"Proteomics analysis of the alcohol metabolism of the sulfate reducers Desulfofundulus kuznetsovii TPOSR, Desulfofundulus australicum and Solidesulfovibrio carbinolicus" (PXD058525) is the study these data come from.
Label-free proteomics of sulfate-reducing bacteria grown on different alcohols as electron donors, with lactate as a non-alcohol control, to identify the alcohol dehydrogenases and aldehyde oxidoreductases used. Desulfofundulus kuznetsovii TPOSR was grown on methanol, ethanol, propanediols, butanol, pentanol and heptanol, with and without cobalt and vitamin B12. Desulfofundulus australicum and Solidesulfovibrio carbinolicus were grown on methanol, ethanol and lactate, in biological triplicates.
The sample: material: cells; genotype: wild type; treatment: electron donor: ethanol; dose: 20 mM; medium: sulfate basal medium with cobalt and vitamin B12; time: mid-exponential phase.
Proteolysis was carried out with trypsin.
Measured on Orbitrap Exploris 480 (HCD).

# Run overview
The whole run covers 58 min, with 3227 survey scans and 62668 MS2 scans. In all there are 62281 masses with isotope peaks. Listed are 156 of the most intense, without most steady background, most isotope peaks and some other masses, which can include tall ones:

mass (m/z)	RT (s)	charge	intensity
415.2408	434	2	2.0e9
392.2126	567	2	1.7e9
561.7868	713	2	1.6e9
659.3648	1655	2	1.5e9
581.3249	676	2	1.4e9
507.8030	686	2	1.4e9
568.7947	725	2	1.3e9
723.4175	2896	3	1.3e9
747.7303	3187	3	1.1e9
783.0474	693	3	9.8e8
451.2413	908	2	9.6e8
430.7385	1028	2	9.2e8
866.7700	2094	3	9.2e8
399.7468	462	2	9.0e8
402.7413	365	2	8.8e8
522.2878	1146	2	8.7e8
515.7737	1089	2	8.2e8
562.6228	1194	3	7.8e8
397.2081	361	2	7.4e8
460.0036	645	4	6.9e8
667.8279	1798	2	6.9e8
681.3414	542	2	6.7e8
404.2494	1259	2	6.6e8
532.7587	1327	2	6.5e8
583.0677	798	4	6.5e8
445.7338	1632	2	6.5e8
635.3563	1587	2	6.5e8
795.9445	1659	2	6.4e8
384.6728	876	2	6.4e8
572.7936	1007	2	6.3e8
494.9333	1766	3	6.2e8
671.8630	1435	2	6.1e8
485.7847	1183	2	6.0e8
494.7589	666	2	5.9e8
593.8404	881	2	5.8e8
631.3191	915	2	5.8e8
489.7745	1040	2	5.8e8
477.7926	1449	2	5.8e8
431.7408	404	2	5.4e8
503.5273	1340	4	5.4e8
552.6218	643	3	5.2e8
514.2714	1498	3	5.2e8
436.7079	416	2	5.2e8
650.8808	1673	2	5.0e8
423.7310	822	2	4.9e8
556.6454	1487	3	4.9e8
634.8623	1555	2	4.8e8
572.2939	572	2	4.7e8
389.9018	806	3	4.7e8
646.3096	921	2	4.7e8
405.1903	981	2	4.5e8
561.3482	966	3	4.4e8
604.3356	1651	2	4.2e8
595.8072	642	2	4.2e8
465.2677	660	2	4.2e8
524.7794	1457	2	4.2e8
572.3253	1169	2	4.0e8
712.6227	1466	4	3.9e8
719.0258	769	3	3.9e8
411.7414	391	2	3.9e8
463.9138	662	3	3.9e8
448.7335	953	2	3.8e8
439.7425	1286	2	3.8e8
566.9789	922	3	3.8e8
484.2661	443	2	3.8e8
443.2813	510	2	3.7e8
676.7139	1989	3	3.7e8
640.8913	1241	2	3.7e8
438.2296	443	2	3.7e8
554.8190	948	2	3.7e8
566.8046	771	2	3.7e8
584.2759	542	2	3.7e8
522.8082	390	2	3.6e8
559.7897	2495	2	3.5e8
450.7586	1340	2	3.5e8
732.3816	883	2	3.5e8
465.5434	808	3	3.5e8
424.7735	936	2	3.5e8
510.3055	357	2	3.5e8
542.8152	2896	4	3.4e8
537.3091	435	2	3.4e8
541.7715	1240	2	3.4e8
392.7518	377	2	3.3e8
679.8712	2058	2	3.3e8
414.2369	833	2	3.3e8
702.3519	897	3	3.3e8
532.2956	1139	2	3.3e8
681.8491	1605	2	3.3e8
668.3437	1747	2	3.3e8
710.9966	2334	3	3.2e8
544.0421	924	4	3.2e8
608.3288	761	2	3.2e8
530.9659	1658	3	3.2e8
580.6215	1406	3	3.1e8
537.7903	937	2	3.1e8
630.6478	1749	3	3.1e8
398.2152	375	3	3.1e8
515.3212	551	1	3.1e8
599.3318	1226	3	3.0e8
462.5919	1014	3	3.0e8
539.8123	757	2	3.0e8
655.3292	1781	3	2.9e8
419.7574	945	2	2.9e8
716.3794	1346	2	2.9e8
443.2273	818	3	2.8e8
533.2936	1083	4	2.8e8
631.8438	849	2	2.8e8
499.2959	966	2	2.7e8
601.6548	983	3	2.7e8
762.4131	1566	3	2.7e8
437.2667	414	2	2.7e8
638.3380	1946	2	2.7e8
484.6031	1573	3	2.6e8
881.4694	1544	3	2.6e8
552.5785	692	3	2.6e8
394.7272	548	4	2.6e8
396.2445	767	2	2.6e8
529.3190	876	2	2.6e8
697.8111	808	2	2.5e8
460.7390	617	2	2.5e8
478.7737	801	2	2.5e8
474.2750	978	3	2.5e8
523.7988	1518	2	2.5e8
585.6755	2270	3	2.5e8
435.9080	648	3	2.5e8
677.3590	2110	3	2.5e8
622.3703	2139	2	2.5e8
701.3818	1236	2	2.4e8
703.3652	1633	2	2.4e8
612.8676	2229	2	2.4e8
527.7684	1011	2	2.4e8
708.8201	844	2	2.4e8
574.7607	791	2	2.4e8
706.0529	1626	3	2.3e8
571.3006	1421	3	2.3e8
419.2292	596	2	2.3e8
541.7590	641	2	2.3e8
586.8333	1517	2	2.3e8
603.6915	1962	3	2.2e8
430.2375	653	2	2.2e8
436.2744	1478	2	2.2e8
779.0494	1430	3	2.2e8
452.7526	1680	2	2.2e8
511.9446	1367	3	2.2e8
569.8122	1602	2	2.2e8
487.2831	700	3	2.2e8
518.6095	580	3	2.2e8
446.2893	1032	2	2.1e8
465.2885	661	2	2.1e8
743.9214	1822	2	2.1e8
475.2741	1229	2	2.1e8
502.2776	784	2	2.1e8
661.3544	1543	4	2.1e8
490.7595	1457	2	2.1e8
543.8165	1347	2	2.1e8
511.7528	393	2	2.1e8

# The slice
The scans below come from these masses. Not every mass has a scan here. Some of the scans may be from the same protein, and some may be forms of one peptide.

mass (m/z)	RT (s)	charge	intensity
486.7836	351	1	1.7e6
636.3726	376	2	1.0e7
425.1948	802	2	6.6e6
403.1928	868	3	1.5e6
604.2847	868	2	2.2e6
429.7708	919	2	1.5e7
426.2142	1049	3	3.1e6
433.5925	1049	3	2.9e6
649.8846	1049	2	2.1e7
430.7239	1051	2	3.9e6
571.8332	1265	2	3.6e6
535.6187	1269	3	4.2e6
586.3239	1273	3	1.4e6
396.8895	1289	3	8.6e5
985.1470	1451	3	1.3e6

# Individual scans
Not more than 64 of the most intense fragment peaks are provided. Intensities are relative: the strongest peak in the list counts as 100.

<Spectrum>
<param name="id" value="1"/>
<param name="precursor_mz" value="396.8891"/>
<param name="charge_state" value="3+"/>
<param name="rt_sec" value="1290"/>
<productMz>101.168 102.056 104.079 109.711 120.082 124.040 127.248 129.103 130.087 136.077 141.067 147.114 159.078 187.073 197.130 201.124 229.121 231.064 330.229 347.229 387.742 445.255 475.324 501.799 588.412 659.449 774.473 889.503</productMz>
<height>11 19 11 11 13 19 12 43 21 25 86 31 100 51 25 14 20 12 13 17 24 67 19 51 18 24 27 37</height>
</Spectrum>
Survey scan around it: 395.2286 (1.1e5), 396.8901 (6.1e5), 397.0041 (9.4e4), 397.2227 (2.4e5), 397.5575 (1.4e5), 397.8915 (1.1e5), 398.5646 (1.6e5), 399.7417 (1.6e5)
Possible peptides:
* GELDDALKTVK, 99%
Protein: Alanine--tRNA ligase (alaS, A0A4P6HHZ8, Solidesulfovibrio carbinolicus)
Matched peaks: 159.078: a2; 445.255: y8++; 187.073: b2; 501.799: y9++; 129.103: y1-H2O; 889.503: y8; 147.114: y1; 774.473: y7; 659.449: y6; 387.742: y7++; 130.087: y1-NH3; 229.121: internal LD; 102.056: imm. E; 475.324: y4; 588.412: y5; 347.229: y3; 201.124: internal TV; 330.229: y6++; 231.064: internal DD

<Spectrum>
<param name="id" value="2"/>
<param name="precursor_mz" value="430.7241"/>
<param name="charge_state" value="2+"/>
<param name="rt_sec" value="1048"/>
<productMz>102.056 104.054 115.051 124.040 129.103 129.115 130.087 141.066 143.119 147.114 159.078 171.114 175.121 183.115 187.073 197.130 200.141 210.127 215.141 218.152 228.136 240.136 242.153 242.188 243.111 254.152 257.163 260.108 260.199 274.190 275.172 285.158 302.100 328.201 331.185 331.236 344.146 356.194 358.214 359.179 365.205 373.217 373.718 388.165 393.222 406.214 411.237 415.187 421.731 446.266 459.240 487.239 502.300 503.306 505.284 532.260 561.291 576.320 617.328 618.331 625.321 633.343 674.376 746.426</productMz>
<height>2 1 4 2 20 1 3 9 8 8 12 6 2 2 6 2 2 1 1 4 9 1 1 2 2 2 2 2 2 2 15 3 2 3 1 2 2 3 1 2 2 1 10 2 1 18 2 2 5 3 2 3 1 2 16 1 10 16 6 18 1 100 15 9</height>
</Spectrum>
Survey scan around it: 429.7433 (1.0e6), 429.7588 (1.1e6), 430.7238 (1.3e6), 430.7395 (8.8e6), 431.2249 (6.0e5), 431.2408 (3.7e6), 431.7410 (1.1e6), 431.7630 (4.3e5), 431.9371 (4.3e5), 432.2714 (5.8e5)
Against scan 1, the neutral mass is about 328.21 Da lighter. Shared peaks include that scan's b2 and y1. Shifted by that mass: scan 1's y5 to 260.199 (y2 here), y6 to 331.236 (y3 here), y7 to 446.266 (y4 here), y8 to 561.291 (y5 here).
Possible peptides:
* GELDDALK, 99%
Protein: Alanine--tRNA ligase (alaS, A0A4P6HHZ8, Solidesulfovibrio carbinolicus)
Matched peaks: 129.103: y1-H2O; 674.376: y6; 159.078: a2; 561.291: y5; 147.114: y1; 187.073: b2; 130.087: y1-NH3; 446.266: y4; 415.187: b4; 331.236: y3; 260.199: y2; 102.056: imm. E; 242.188: y2-H2O
Likely also present: GGLGAVMGAK, charge 2, m/z 430.74; its peaks: 115.051: b2; 218.152: y2; 228.136: b3; 275.172: y3; 285.158: b4; 356.194: b5; 406.214: y4; 505.284: y5; 576.320: y6; 633.343: y7; 746.426: y8

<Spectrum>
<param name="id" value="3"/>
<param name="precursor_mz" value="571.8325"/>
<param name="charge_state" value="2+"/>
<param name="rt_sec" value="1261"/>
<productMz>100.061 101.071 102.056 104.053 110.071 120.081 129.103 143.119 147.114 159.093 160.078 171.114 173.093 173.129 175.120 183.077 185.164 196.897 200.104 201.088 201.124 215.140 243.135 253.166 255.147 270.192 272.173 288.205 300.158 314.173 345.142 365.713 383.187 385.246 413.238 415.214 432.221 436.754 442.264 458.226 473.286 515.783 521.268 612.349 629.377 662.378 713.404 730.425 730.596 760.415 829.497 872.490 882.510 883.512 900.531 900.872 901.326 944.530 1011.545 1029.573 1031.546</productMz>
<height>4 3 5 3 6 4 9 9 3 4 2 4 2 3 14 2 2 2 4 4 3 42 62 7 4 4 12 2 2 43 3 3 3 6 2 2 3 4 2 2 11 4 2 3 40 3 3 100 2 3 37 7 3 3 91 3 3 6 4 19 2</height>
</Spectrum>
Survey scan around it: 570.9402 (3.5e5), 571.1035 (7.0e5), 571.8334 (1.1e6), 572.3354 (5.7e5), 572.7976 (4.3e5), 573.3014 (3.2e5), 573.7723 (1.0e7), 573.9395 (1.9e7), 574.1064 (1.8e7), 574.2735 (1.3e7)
Possible peptides:
* IEAVTGVNALR, 99%
Protein: Alanine--tRNA ligase (alaS, A0A4P6HHZ8, Solidesulfovibrio carbinolicus)
Matched peaks: 730.425: y7; 900.531: y9; 243.135: b2; 314.173: b3; 215.140: a2; 629.377: y6; 829.497: y8; 1029.573: y10; 175.120: y1; 473.286: y4; 143.119: internal AV-CO; 385.246: a4; 102.056: imm. E; 201.088: internal EA; 270.192: y2-H2O; 171.114: internal AV; 713.404: y7-NH3; 612.349: y6-NH3; 173.129: internal VT-CO; 883.512: y9-NH3; 201.124: internal VT; 365.713: y7++; 300.158: internal EAV; 183.077: internal EA-H2O; 288.205: y2; 173.093: internal EA-CO; 413.238: b4

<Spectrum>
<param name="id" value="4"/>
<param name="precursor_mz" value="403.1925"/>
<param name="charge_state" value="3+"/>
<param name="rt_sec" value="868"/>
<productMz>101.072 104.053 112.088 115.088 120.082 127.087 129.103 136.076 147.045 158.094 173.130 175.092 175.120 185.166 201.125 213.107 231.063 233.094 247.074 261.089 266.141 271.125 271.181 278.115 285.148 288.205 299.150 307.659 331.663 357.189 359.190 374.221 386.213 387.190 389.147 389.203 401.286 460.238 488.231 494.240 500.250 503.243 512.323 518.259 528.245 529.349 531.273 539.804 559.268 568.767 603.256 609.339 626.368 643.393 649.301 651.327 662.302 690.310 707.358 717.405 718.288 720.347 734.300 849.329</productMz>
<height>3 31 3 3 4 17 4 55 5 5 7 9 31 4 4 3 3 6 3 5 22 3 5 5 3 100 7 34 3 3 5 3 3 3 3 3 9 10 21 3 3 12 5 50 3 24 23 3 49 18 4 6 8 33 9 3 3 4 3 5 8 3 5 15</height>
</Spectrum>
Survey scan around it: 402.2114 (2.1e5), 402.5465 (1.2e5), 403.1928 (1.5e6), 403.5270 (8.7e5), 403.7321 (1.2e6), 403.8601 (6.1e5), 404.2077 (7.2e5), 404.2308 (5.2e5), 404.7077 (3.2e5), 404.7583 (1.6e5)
Possible peptides:
* AMREAMDDLR, 99%
Protein: Alanine--tRNA ligase (alaS, A0A4P6HHZ8, Solidesulfovibrio carbinolicus)
Matched peaks: 288.205: y2; 518.259: y4; 559.268: b5; 104.053: imm. M; 175.120: y1; 531.273: a5; 488.231: b4; 568.767: y9++; 503.243: y8++; 460.238: a4; 649.301: y5; 175.092: a2; 359.190: b3; 158.094: y1-NH3; 271.181: y2-NH3; 690.310: b6; 494.240: y8-H2O++; 231.063: internal DD; 112.088: imm. R-NH3; 357.189: internal REA; 247.074: internal MD; 720.347: y6; 500.250: y4-H2O

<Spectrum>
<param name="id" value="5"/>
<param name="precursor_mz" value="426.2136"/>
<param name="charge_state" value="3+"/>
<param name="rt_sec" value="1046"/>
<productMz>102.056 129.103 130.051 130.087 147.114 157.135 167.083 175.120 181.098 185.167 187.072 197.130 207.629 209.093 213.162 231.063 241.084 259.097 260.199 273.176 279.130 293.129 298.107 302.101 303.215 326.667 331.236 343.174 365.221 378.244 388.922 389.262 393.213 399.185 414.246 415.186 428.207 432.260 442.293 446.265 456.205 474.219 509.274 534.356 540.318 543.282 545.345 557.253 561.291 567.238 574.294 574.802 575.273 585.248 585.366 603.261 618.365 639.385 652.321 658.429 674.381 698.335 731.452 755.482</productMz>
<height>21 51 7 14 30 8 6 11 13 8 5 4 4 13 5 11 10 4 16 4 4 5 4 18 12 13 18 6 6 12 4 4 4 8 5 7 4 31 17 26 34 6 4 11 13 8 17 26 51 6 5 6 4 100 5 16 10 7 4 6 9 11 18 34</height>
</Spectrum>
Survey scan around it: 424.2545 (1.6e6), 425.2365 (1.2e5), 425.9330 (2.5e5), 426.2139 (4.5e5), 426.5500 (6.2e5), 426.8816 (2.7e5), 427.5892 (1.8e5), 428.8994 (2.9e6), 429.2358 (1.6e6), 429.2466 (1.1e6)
Compared with scan 2, this peptide measures about 416.19 Da heavier. Shared peaks include that scan's y1, y2, y3, y4, y5 and y6. Moved by the same mass: scan 2's b2 to 603.261 (b5 here).
Possible peptides:
* EMRGELDDALK, 99%
Protein: Alanine--tRNA ligase (alaS, A0A4P6HHZ8, Solidesulfovibrio carbinolicus)
Matched peaks: 585.248: b5-H2O; 561.291: y5; 129.103: y1-H2O; 456.205: b4-H2O; 147.114: y1; 446.265: y4; 557.253: b10-NH3++; 102.056: a1; 331.236: y3; 302.101: internal DDA; 260.199: y2; 603.261: b5; 130.087: y1-NH3; 231.063: internal DD; 698.335: b6-H2O; 674.381: y6; 399.185: b3-H2O; 543.282: y5-H2O; 415.186: internal GELD; 343.174: internal RGE; 474.219: b4; 574.294: y10++; 187.072: internal GE; 293.129: b5-H2O++; 393.213: y7-H2O++

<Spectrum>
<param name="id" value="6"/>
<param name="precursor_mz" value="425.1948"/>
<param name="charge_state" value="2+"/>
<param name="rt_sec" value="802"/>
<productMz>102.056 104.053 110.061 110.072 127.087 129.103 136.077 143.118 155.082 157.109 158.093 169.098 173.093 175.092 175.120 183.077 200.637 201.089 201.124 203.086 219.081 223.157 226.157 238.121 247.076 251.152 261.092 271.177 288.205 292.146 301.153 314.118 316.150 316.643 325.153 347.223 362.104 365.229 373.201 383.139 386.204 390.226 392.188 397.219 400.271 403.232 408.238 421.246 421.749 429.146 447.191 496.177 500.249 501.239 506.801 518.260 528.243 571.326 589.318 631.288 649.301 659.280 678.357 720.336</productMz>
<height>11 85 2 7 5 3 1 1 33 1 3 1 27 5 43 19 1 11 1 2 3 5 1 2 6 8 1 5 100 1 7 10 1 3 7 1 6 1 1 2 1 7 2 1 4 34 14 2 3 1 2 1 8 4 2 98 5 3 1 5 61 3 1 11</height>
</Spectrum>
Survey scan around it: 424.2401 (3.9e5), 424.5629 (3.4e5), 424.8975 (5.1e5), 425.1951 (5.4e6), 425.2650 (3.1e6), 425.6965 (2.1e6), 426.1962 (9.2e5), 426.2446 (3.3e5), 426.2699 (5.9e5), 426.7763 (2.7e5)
Against scan 4, the neutral mass is about 358.18 Da lighter. Recurring here: scan 4's y1, y2, y4, y5 and y6. Shifted by that mass: that scan's b5 to 201.089 (b2 here).
Possible peptides:
* EAMDDLR, 99%
Protein: Alanine--tRNA ligase (alaS, A0A4P6HHZ8, Solidesulfovibrio carbinolicus)
Matched peaks: 288.205: y2; 518.260: y4; 104.053: imm. M; 649.301: y5; 175.120: y1; 403.232: y3; 173.093: a2; 183.077: b2-H2O; 720.336: y6; 102.056: a1; 201.089: b2; 314.118: b3-H2O; 500.249: y4-H2O; 325.153: y5++; 362.104: internal MDD; 247.076: internal MD; 175.092: internal AM-CO; 631.288: y5-H2O; 271.177: y2-NH3; 219.081: internal MD-CO; 158.093: y1-NH3; 316.643: y5-NH3++; 203.086: internal AM; 157.109: y1-H2O; 386.204: y3-NH3; 429.146: b4-H2O; 316.150: y5-H2O++

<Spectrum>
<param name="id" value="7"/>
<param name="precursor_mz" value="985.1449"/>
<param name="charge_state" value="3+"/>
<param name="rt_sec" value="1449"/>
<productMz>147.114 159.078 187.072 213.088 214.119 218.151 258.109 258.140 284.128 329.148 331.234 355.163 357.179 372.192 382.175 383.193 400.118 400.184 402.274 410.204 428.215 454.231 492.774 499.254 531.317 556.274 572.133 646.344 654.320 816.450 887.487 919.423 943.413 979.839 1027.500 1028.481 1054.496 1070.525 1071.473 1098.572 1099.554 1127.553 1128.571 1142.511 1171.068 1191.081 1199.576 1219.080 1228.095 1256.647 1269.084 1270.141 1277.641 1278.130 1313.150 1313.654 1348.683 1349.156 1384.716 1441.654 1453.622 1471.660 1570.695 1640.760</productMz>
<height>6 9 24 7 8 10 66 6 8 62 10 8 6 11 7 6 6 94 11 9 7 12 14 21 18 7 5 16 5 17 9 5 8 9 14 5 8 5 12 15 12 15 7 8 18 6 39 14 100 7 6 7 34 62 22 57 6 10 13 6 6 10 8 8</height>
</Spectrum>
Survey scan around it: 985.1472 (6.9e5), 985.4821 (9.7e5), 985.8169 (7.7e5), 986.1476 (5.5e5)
Possible peptides:
* DAAAAVGGSGGGRPDMAQAGGTNPAGIDEALAK, 99%
Protein: Alanine--tRNA ligase (alaS, A0A4P6HHZ8, Solidesulfovibrio carbinolicus)
Matched peaks: 1228.095: y27++; 400.184: b5; 258.109: b3; 329.148: b4; 1313.654: y29++ isotope; 1199.576: y26++; 1277.641: y28++; 187.072: b2; 1313.150: y29++; 499.254: b6; 531.317: y5; 1171.068: y25++; 816.450: y8; 646.344: y6; 1098.572: y11; 1127.553: y24++; 1219.080: y27-H2O++; 1027.500: b13; 492.774: y10++; 1384.716: y15; 454.231: internal PAGID; 372.192: a5; 402.274: y4; 218.151: y2; 331.234: y3; 887.487: y9; 159.078: a2; 214.119: internal AAA; 1640.760: b19; 556.274: b7; 213.088: internal PD; 1256.647: y13; 382.175: b5-H2O; 1191.081: y26-NH3++; 147.114: y1; 1441.654: b17; 357.179: internal AGID; 1070.525: y22++; 919.423: b22-H2O++

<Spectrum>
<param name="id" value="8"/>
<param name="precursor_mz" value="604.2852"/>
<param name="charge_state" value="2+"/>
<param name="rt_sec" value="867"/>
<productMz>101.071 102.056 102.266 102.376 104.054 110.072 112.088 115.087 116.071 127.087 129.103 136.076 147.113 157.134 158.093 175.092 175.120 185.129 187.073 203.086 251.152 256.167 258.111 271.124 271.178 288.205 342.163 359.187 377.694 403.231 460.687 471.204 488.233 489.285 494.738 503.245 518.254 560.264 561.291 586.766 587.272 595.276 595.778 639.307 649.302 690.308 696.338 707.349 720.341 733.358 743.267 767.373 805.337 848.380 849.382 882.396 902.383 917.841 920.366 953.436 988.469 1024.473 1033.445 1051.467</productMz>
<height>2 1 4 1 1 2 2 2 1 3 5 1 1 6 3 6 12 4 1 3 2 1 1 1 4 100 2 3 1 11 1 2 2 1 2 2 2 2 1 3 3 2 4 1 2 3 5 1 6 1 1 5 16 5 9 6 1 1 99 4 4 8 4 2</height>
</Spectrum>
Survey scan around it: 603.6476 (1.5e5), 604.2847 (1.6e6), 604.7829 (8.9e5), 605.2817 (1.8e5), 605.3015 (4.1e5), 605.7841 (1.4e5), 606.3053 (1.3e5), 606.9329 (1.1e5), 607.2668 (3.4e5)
Same neutral mass as scan 4, at another charge and at about the same time. The peaks in common include that scan's b4, b6, y1, y2, y4, y5, y6 and y8++.
Possible peptides:
* AMREAMDDLR, 99%
Protein: Alanine--tRNA ligase (alaS, A0A4P6HHZ8, Solidesulfovibrio carbinolicus)
Matched peaks: 288.205: y2; 920.366: b8; 805.337: b7; 175.120: y1; 403.231: y3; 849.382: y7; 175.092: a2; 720.341: y6; 1033.445: b9; 595.778: precursor-NH3++; 271.178: y2-NH3; 158.093: y1-NH3; 203.086: b2; 690.308: b6; 359.187: b3; 649.302: y5; 595.276: precursor-H2O++; 471.204: b4-NH3; 494.738: y8-NH3++; 518.254: y4; 112.088: imm. R-NH3; 488.233: b4; 342.163: b3-NH3; 503.245: y8++; 460.687: b8++; 104.054: imm. M; 102.056: imm. E
Likely also present: AIAADAGATYER, charge 2, m/z 604.80; its peaks: 185.129: b2; 256.167: b3; 696.338: y6; 767.373: y7; 882.396: y8; 953.436: y9; 1024.473: y10

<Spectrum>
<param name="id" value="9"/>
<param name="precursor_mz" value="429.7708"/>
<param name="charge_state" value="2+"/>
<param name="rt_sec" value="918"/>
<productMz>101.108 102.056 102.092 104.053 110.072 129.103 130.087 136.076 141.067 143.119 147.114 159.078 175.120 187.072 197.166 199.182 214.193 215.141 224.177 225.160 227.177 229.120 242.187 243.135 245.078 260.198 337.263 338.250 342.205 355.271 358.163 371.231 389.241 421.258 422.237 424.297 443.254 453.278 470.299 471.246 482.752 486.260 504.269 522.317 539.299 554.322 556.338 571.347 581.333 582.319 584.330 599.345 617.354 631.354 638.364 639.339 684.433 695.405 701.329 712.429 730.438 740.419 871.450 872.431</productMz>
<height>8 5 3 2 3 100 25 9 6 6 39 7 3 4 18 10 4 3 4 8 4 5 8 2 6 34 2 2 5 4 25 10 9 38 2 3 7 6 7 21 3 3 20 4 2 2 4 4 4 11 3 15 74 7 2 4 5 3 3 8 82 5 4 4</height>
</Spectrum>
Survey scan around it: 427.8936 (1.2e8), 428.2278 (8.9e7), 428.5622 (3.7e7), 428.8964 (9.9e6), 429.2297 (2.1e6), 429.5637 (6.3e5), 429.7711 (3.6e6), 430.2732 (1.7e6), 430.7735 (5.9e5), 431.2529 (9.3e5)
Possible peptides:
* KLLDEIK, 99%
Protein: Alanine--tRNA ligase (alaS, A0A4P6HHZ8, Solidesulfovibrio carbinolicus)
Matched peaks: 129.103: y1-H2O; 730.438: y6; 617.354: y5; 147.114: y1; 421.258: precursor-NH3++; 260.198: y2; 358.163: internal LDE; 130.087: y1-NH3; 471.246: internal LLDE; 504.269: y4; 599.345: b5; 582.319: b5-NH3; 199.182: internal LL-CO; 371.231: y3-H2O; 389.241: y3; 712.429: b6; 225.160: b2-NH3; 242.187: b2; 101.108: a1; 470.299: b4; 245.078: internal DE; 453.278: b4-NH3; 229.120: internal LD; 684.433: a6; 342.205: internal LLD; 102.056: imm. E; 581.333: b5-H2O; 227.177: internal LL; 355.271: b3; 571.347: a5; 224.177: b2-H2O; 214.193: a2; 215.141: internal EI-CO; 486.260: y4-H2O; 695.405: b6-NH3; 243.135: internal EI; 337.263: b3-H2O

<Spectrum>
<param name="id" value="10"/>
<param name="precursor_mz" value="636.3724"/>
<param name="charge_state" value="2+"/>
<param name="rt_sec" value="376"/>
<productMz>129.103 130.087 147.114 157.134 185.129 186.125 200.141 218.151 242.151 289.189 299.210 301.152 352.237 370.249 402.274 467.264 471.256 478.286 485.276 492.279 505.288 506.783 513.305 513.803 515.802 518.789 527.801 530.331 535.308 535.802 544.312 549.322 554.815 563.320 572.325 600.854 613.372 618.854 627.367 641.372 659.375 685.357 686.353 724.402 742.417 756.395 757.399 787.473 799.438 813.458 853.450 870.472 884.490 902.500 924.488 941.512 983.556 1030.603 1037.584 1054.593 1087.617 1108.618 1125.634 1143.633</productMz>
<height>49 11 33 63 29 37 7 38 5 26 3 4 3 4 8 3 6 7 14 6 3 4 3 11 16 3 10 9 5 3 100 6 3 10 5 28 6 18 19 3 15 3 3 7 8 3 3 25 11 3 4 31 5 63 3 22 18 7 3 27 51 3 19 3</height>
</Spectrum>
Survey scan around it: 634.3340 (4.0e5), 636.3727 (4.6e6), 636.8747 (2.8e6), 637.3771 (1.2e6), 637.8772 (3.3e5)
Possible peptides:
* ALGKDKEQLAAK, 99%
Protein: Alanine--tRNA ligase (alaS, A0A4P6HHZ8, Solidesulfovibrio carbinolicus)
Matched peaks: 544.312: y10++; 157.134: a2; 902.500: y8; 1087.617: y10; 129.103: y1-H2O; 218.151: y2; 186.125: internal GK; 147.114: y1; 870.472: b8; 185.129: b2; 600.854: y11++; 1054.593: b10; 289.189: y3; 787.473: y7; 627.367: precursor-H2O++; 1125.634: b11; 983.556: b9; 515.802: y9++; 659.375: y6; 485.276: b5; 130.087: y1-NH3; 563.320: b11++; 527.801: b10++; 530.331: y5; 402.274: y4; 742.417: b7; 200.141: y2-H2O; 724.402: b7-H2O; 1030.603: y9; 492.279: b9++; 613.372: b6; 535.308: y10-H2O++; 884.490: y8-H2O; 242.151: b3; 370.249: b4; 853.450: b8-NH3; 301.152: internal GKD; 467.264: b5-H2O; 535.802: y10-NH3++; 513.305: y5-NH3; 641.372: y6-H2O; 299.210: internal LGK; 352.237: b4-H2O

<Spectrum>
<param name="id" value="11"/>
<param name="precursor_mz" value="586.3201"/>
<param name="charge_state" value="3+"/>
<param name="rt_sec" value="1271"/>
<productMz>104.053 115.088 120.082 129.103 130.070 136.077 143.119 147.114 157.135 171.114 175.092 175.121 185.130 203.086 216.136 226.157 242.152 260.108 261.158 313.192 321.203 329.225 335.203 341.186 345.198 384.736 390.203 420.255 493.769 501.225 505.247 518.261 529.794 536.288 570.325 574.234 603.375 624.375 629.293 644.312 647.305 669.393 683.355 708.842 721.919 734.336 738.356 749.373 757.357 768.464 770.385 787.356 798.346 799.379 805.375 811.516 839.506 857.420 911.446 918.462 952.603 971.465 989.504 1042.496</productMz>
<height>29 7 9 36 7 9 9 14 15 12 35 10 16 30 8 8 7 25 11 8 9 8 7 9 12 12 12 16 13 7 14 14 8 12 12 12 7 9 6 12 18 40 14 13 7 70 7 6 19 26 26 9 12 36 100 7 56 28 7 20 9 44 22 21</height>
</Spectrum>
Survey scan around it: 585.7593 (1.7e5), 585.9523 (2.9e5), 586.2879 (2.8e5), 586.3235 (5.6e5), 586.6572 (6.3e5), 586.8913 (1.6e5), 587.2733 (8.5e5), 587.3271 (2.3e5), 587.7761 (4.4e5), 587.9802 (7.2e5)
Possible peptides:
* SKLPSGVVAIASEQEGGK, 90%
Protein: Alanine--tRNA ligase (alaS, A0A4P6HHZ8, Solidesulfovibrio carbinolicus)
Matched peaks: 805.375: y8; 734.336: y7; 839.506: b9; 669.393: b7; 129.103: y1-H2O; 768.464: b8; 989.504: y10; 918.462: y9; 647.305: y6; 420.255: b9++; 185.130: internal AI; 157.135: internal AI-CO; 518.261: y5; 147.114: y1; 171.114: internal VA; 390.203: y4; 384.736: b8++; 570.325: b6; 261.158: y3; 341.186: internal PSGV; 787.356: y8-H2O; 952.603: b10; 143.119: internal VA-CO; 216.136: b2; 329.225: b3; 335.203: b7++; 629.293: y6-H2O
Likely also present: MANSSFFGGGAK, charge 2, m/z 587.28; its peaks: 203.086: b2; 536.288: y6; 683.355: y7; 770.385: y8; 857.420: y9; 971.465: y10; 1042.496: y11

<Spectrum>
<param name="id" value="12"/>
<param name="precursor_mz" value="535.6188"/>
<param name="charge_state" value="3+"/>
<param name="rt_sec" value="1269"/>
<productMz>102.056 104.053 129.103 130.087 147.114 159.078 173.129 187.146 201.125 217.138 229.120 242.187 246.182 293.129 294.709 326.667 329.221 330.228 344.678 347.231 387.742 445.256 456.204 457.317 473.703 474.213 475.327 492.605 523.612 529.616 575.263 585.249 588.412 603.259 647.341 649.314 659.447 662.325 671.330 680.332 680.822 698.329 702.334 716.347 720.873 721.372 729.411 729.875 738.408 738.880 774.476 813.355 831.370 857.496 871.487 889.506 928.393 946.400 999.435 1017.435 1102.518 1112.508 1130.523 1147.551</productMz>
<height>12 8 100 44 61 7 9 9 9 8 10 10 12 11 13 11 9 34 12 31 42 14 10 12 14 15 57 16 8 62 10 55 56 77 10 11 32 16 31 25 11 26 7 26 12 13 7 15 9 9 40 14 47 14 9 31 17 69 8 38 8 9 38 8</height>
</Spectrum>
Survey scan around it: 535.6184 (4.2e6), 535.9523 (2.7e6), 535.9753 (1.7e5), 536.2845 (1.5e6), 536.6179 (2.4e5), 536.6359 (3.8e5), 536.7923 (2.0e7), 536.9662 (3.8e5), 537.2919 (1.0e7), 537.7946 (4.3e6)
Compared with scan 5, this peptide measures about 328.22 Da heavier. Recurring here: that scan's b4, b5 and y1. Moved by the same mass, divided by the ion's charge: that scan's y2 to 588.412 (y5 here), y3 to 659.447 (y6 here), y4 to 774.476 (y7 here), y5 to 889.506 (y8 here), y10++ to 738.408 (y13++ here).
Possible peptides:
* EMRGELDDALKTVK, 99%
Protein: Alanine--tRNA ligase (alaS, A0A4P6HHZ8, Solidesulfovibrio carbinolicus)
Matched peaks: 129.103: y1-H2O; 603.259: b5; 946.400: b8; 529.616: precursor-H2O+++; 147.114: y1; 475.327: y4; 588.412: y5; 585.249: b5-H2O; 831.370: b7; 130.087: y1-NH3; 387.742: y7++; 774.476: y7; 1017.435: b9; 1130.523: b10; 330.228: y6++; 659.447: y6; 889.506: y8; 347.231: y3; 671.330: b12-H2O++; 698.329: b6-H2O; 716.347: b6; 680.332: b12++; 928.393: b8-H2O; 492.605: y13+++; 729.875: b13++; 474.213: b4; 813.355: b7-H2O; 473.703: b8++; 445.256: y8++; 721.372: b13-H2O++ isotope; 294.709: y5++; 720.873: b13-H2O++; 102.056: a1; 457.317: y4-H2O; 246.182: y2; 293.129: b5-H2O++; 456.204: b4-H2O; 229.120: internal LD; 575.263: a5; 242.187: internal LK; 738.408: y13++; 329.221: y3-H2O; 201.125: internal TV; 1112.508: b10-H2O; 173.129: internal TV-CO; 871.487: y8-H2O; 104.053: imm. M; 999.435: b9-H2O

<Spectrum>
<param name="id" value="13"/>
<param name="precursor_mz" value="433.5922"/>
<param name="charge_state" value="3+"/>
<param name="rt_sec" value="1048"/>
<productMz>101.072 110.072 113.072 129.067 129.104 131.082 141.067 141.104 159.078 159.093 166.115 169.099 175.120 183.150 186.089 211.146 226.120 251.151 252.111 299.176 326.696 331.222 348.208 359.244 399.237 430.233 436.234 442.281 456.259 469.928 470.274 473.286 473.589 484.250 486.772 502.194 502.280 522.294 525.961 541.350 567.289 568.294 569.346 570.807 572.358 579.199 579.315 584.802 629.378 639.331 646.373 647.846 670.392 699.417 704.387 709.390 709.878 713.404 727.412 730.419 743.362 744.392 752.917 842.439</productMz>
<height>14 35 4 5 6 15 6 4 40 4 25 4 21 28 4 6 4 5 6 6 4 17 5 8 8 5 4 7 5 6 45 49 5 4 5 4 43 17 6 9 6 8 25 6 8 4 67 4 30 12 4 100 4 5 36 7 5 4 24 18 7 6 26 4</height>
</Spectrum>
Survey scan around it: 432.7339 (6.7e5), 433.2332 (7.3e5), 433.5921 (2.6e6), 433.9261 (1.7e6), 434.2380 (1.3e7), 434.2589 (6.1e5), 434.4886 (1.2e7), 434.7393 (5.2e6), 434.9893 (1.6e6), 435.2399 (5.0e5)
Against scan 3, this peptide measures about 156.10 Da heavier. Shared peaks include scan 3's y1, y4, y6 and y7. Shifted by that mass: scan 3's b2 to 399.237 (b3 here), b3 to 470.274 (b4 here), b4 to 569.346 (b5 here).
Possible peptides:
* RIEAVTGVNALR, 99%
Protein: Alanine--tRNA ligase (alaS, A0A4P6HHZ8, Solidesulfovibrio carbinolicus)
Matched peaks: 473.286: y4; 470.274: b4; 629.378: y6; 569.346: b5; 727.412: b7; 175.120: y1; 730.419: y7; 541.350: a5; 572.358: y5; 399.237: b3; 359.244: y3; 442.281: a4; 709.390: b7-H2O; 299.176: internal NAL; 456.259: y4-NH3; 699.417: a7; 326.696: b6-H2O++; 670.392: b6; 713.404: y7-NH3

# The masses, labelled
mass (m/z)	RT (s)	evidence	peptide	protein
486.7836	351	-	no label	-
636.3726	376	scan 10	ALGKDKEQLAAK	alaS
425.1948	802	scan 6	EAMDDLR	alaS
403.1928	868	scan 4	AMREAMDDLR	alaS
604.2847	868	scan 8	AMREAMDDLR	alaS
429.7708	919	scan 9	KLLDEIK	alaS
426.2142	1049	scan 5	EMRGELDDALK	alaS
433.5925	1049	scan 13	RIEAVTGVNALR	alaS
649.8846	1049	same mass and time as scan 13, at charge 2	RIEAVTGVNALR	alaS
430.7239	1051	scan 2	GELDDALK	alaS
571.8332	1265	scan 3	IEAVTGVNALR	alaS
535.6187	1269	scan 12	EMRGELDDALKTVK	alaS
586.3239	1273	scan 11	SKLPSGVVAIASEQEGGK	alaS
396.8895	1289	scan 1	GELDDALKTVK	alaS
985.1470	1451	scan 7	DAAAAVGGSGGGRPDMAQAGGTNPAGIDEALAK	alaS

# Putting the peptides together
- Scans 1, 2, 3, 4, 5, 6, 7, 8, 9, 10, 11, 12 and 13: 12 peptides of Alanine--tRNA ligase (alaS, A0A4P6HHZ8, Solidesulfovibrio carbinolicus). These scans cover residues 700-711, 715-728, 740-758, 791-818 and 841-873 of its 880 residues.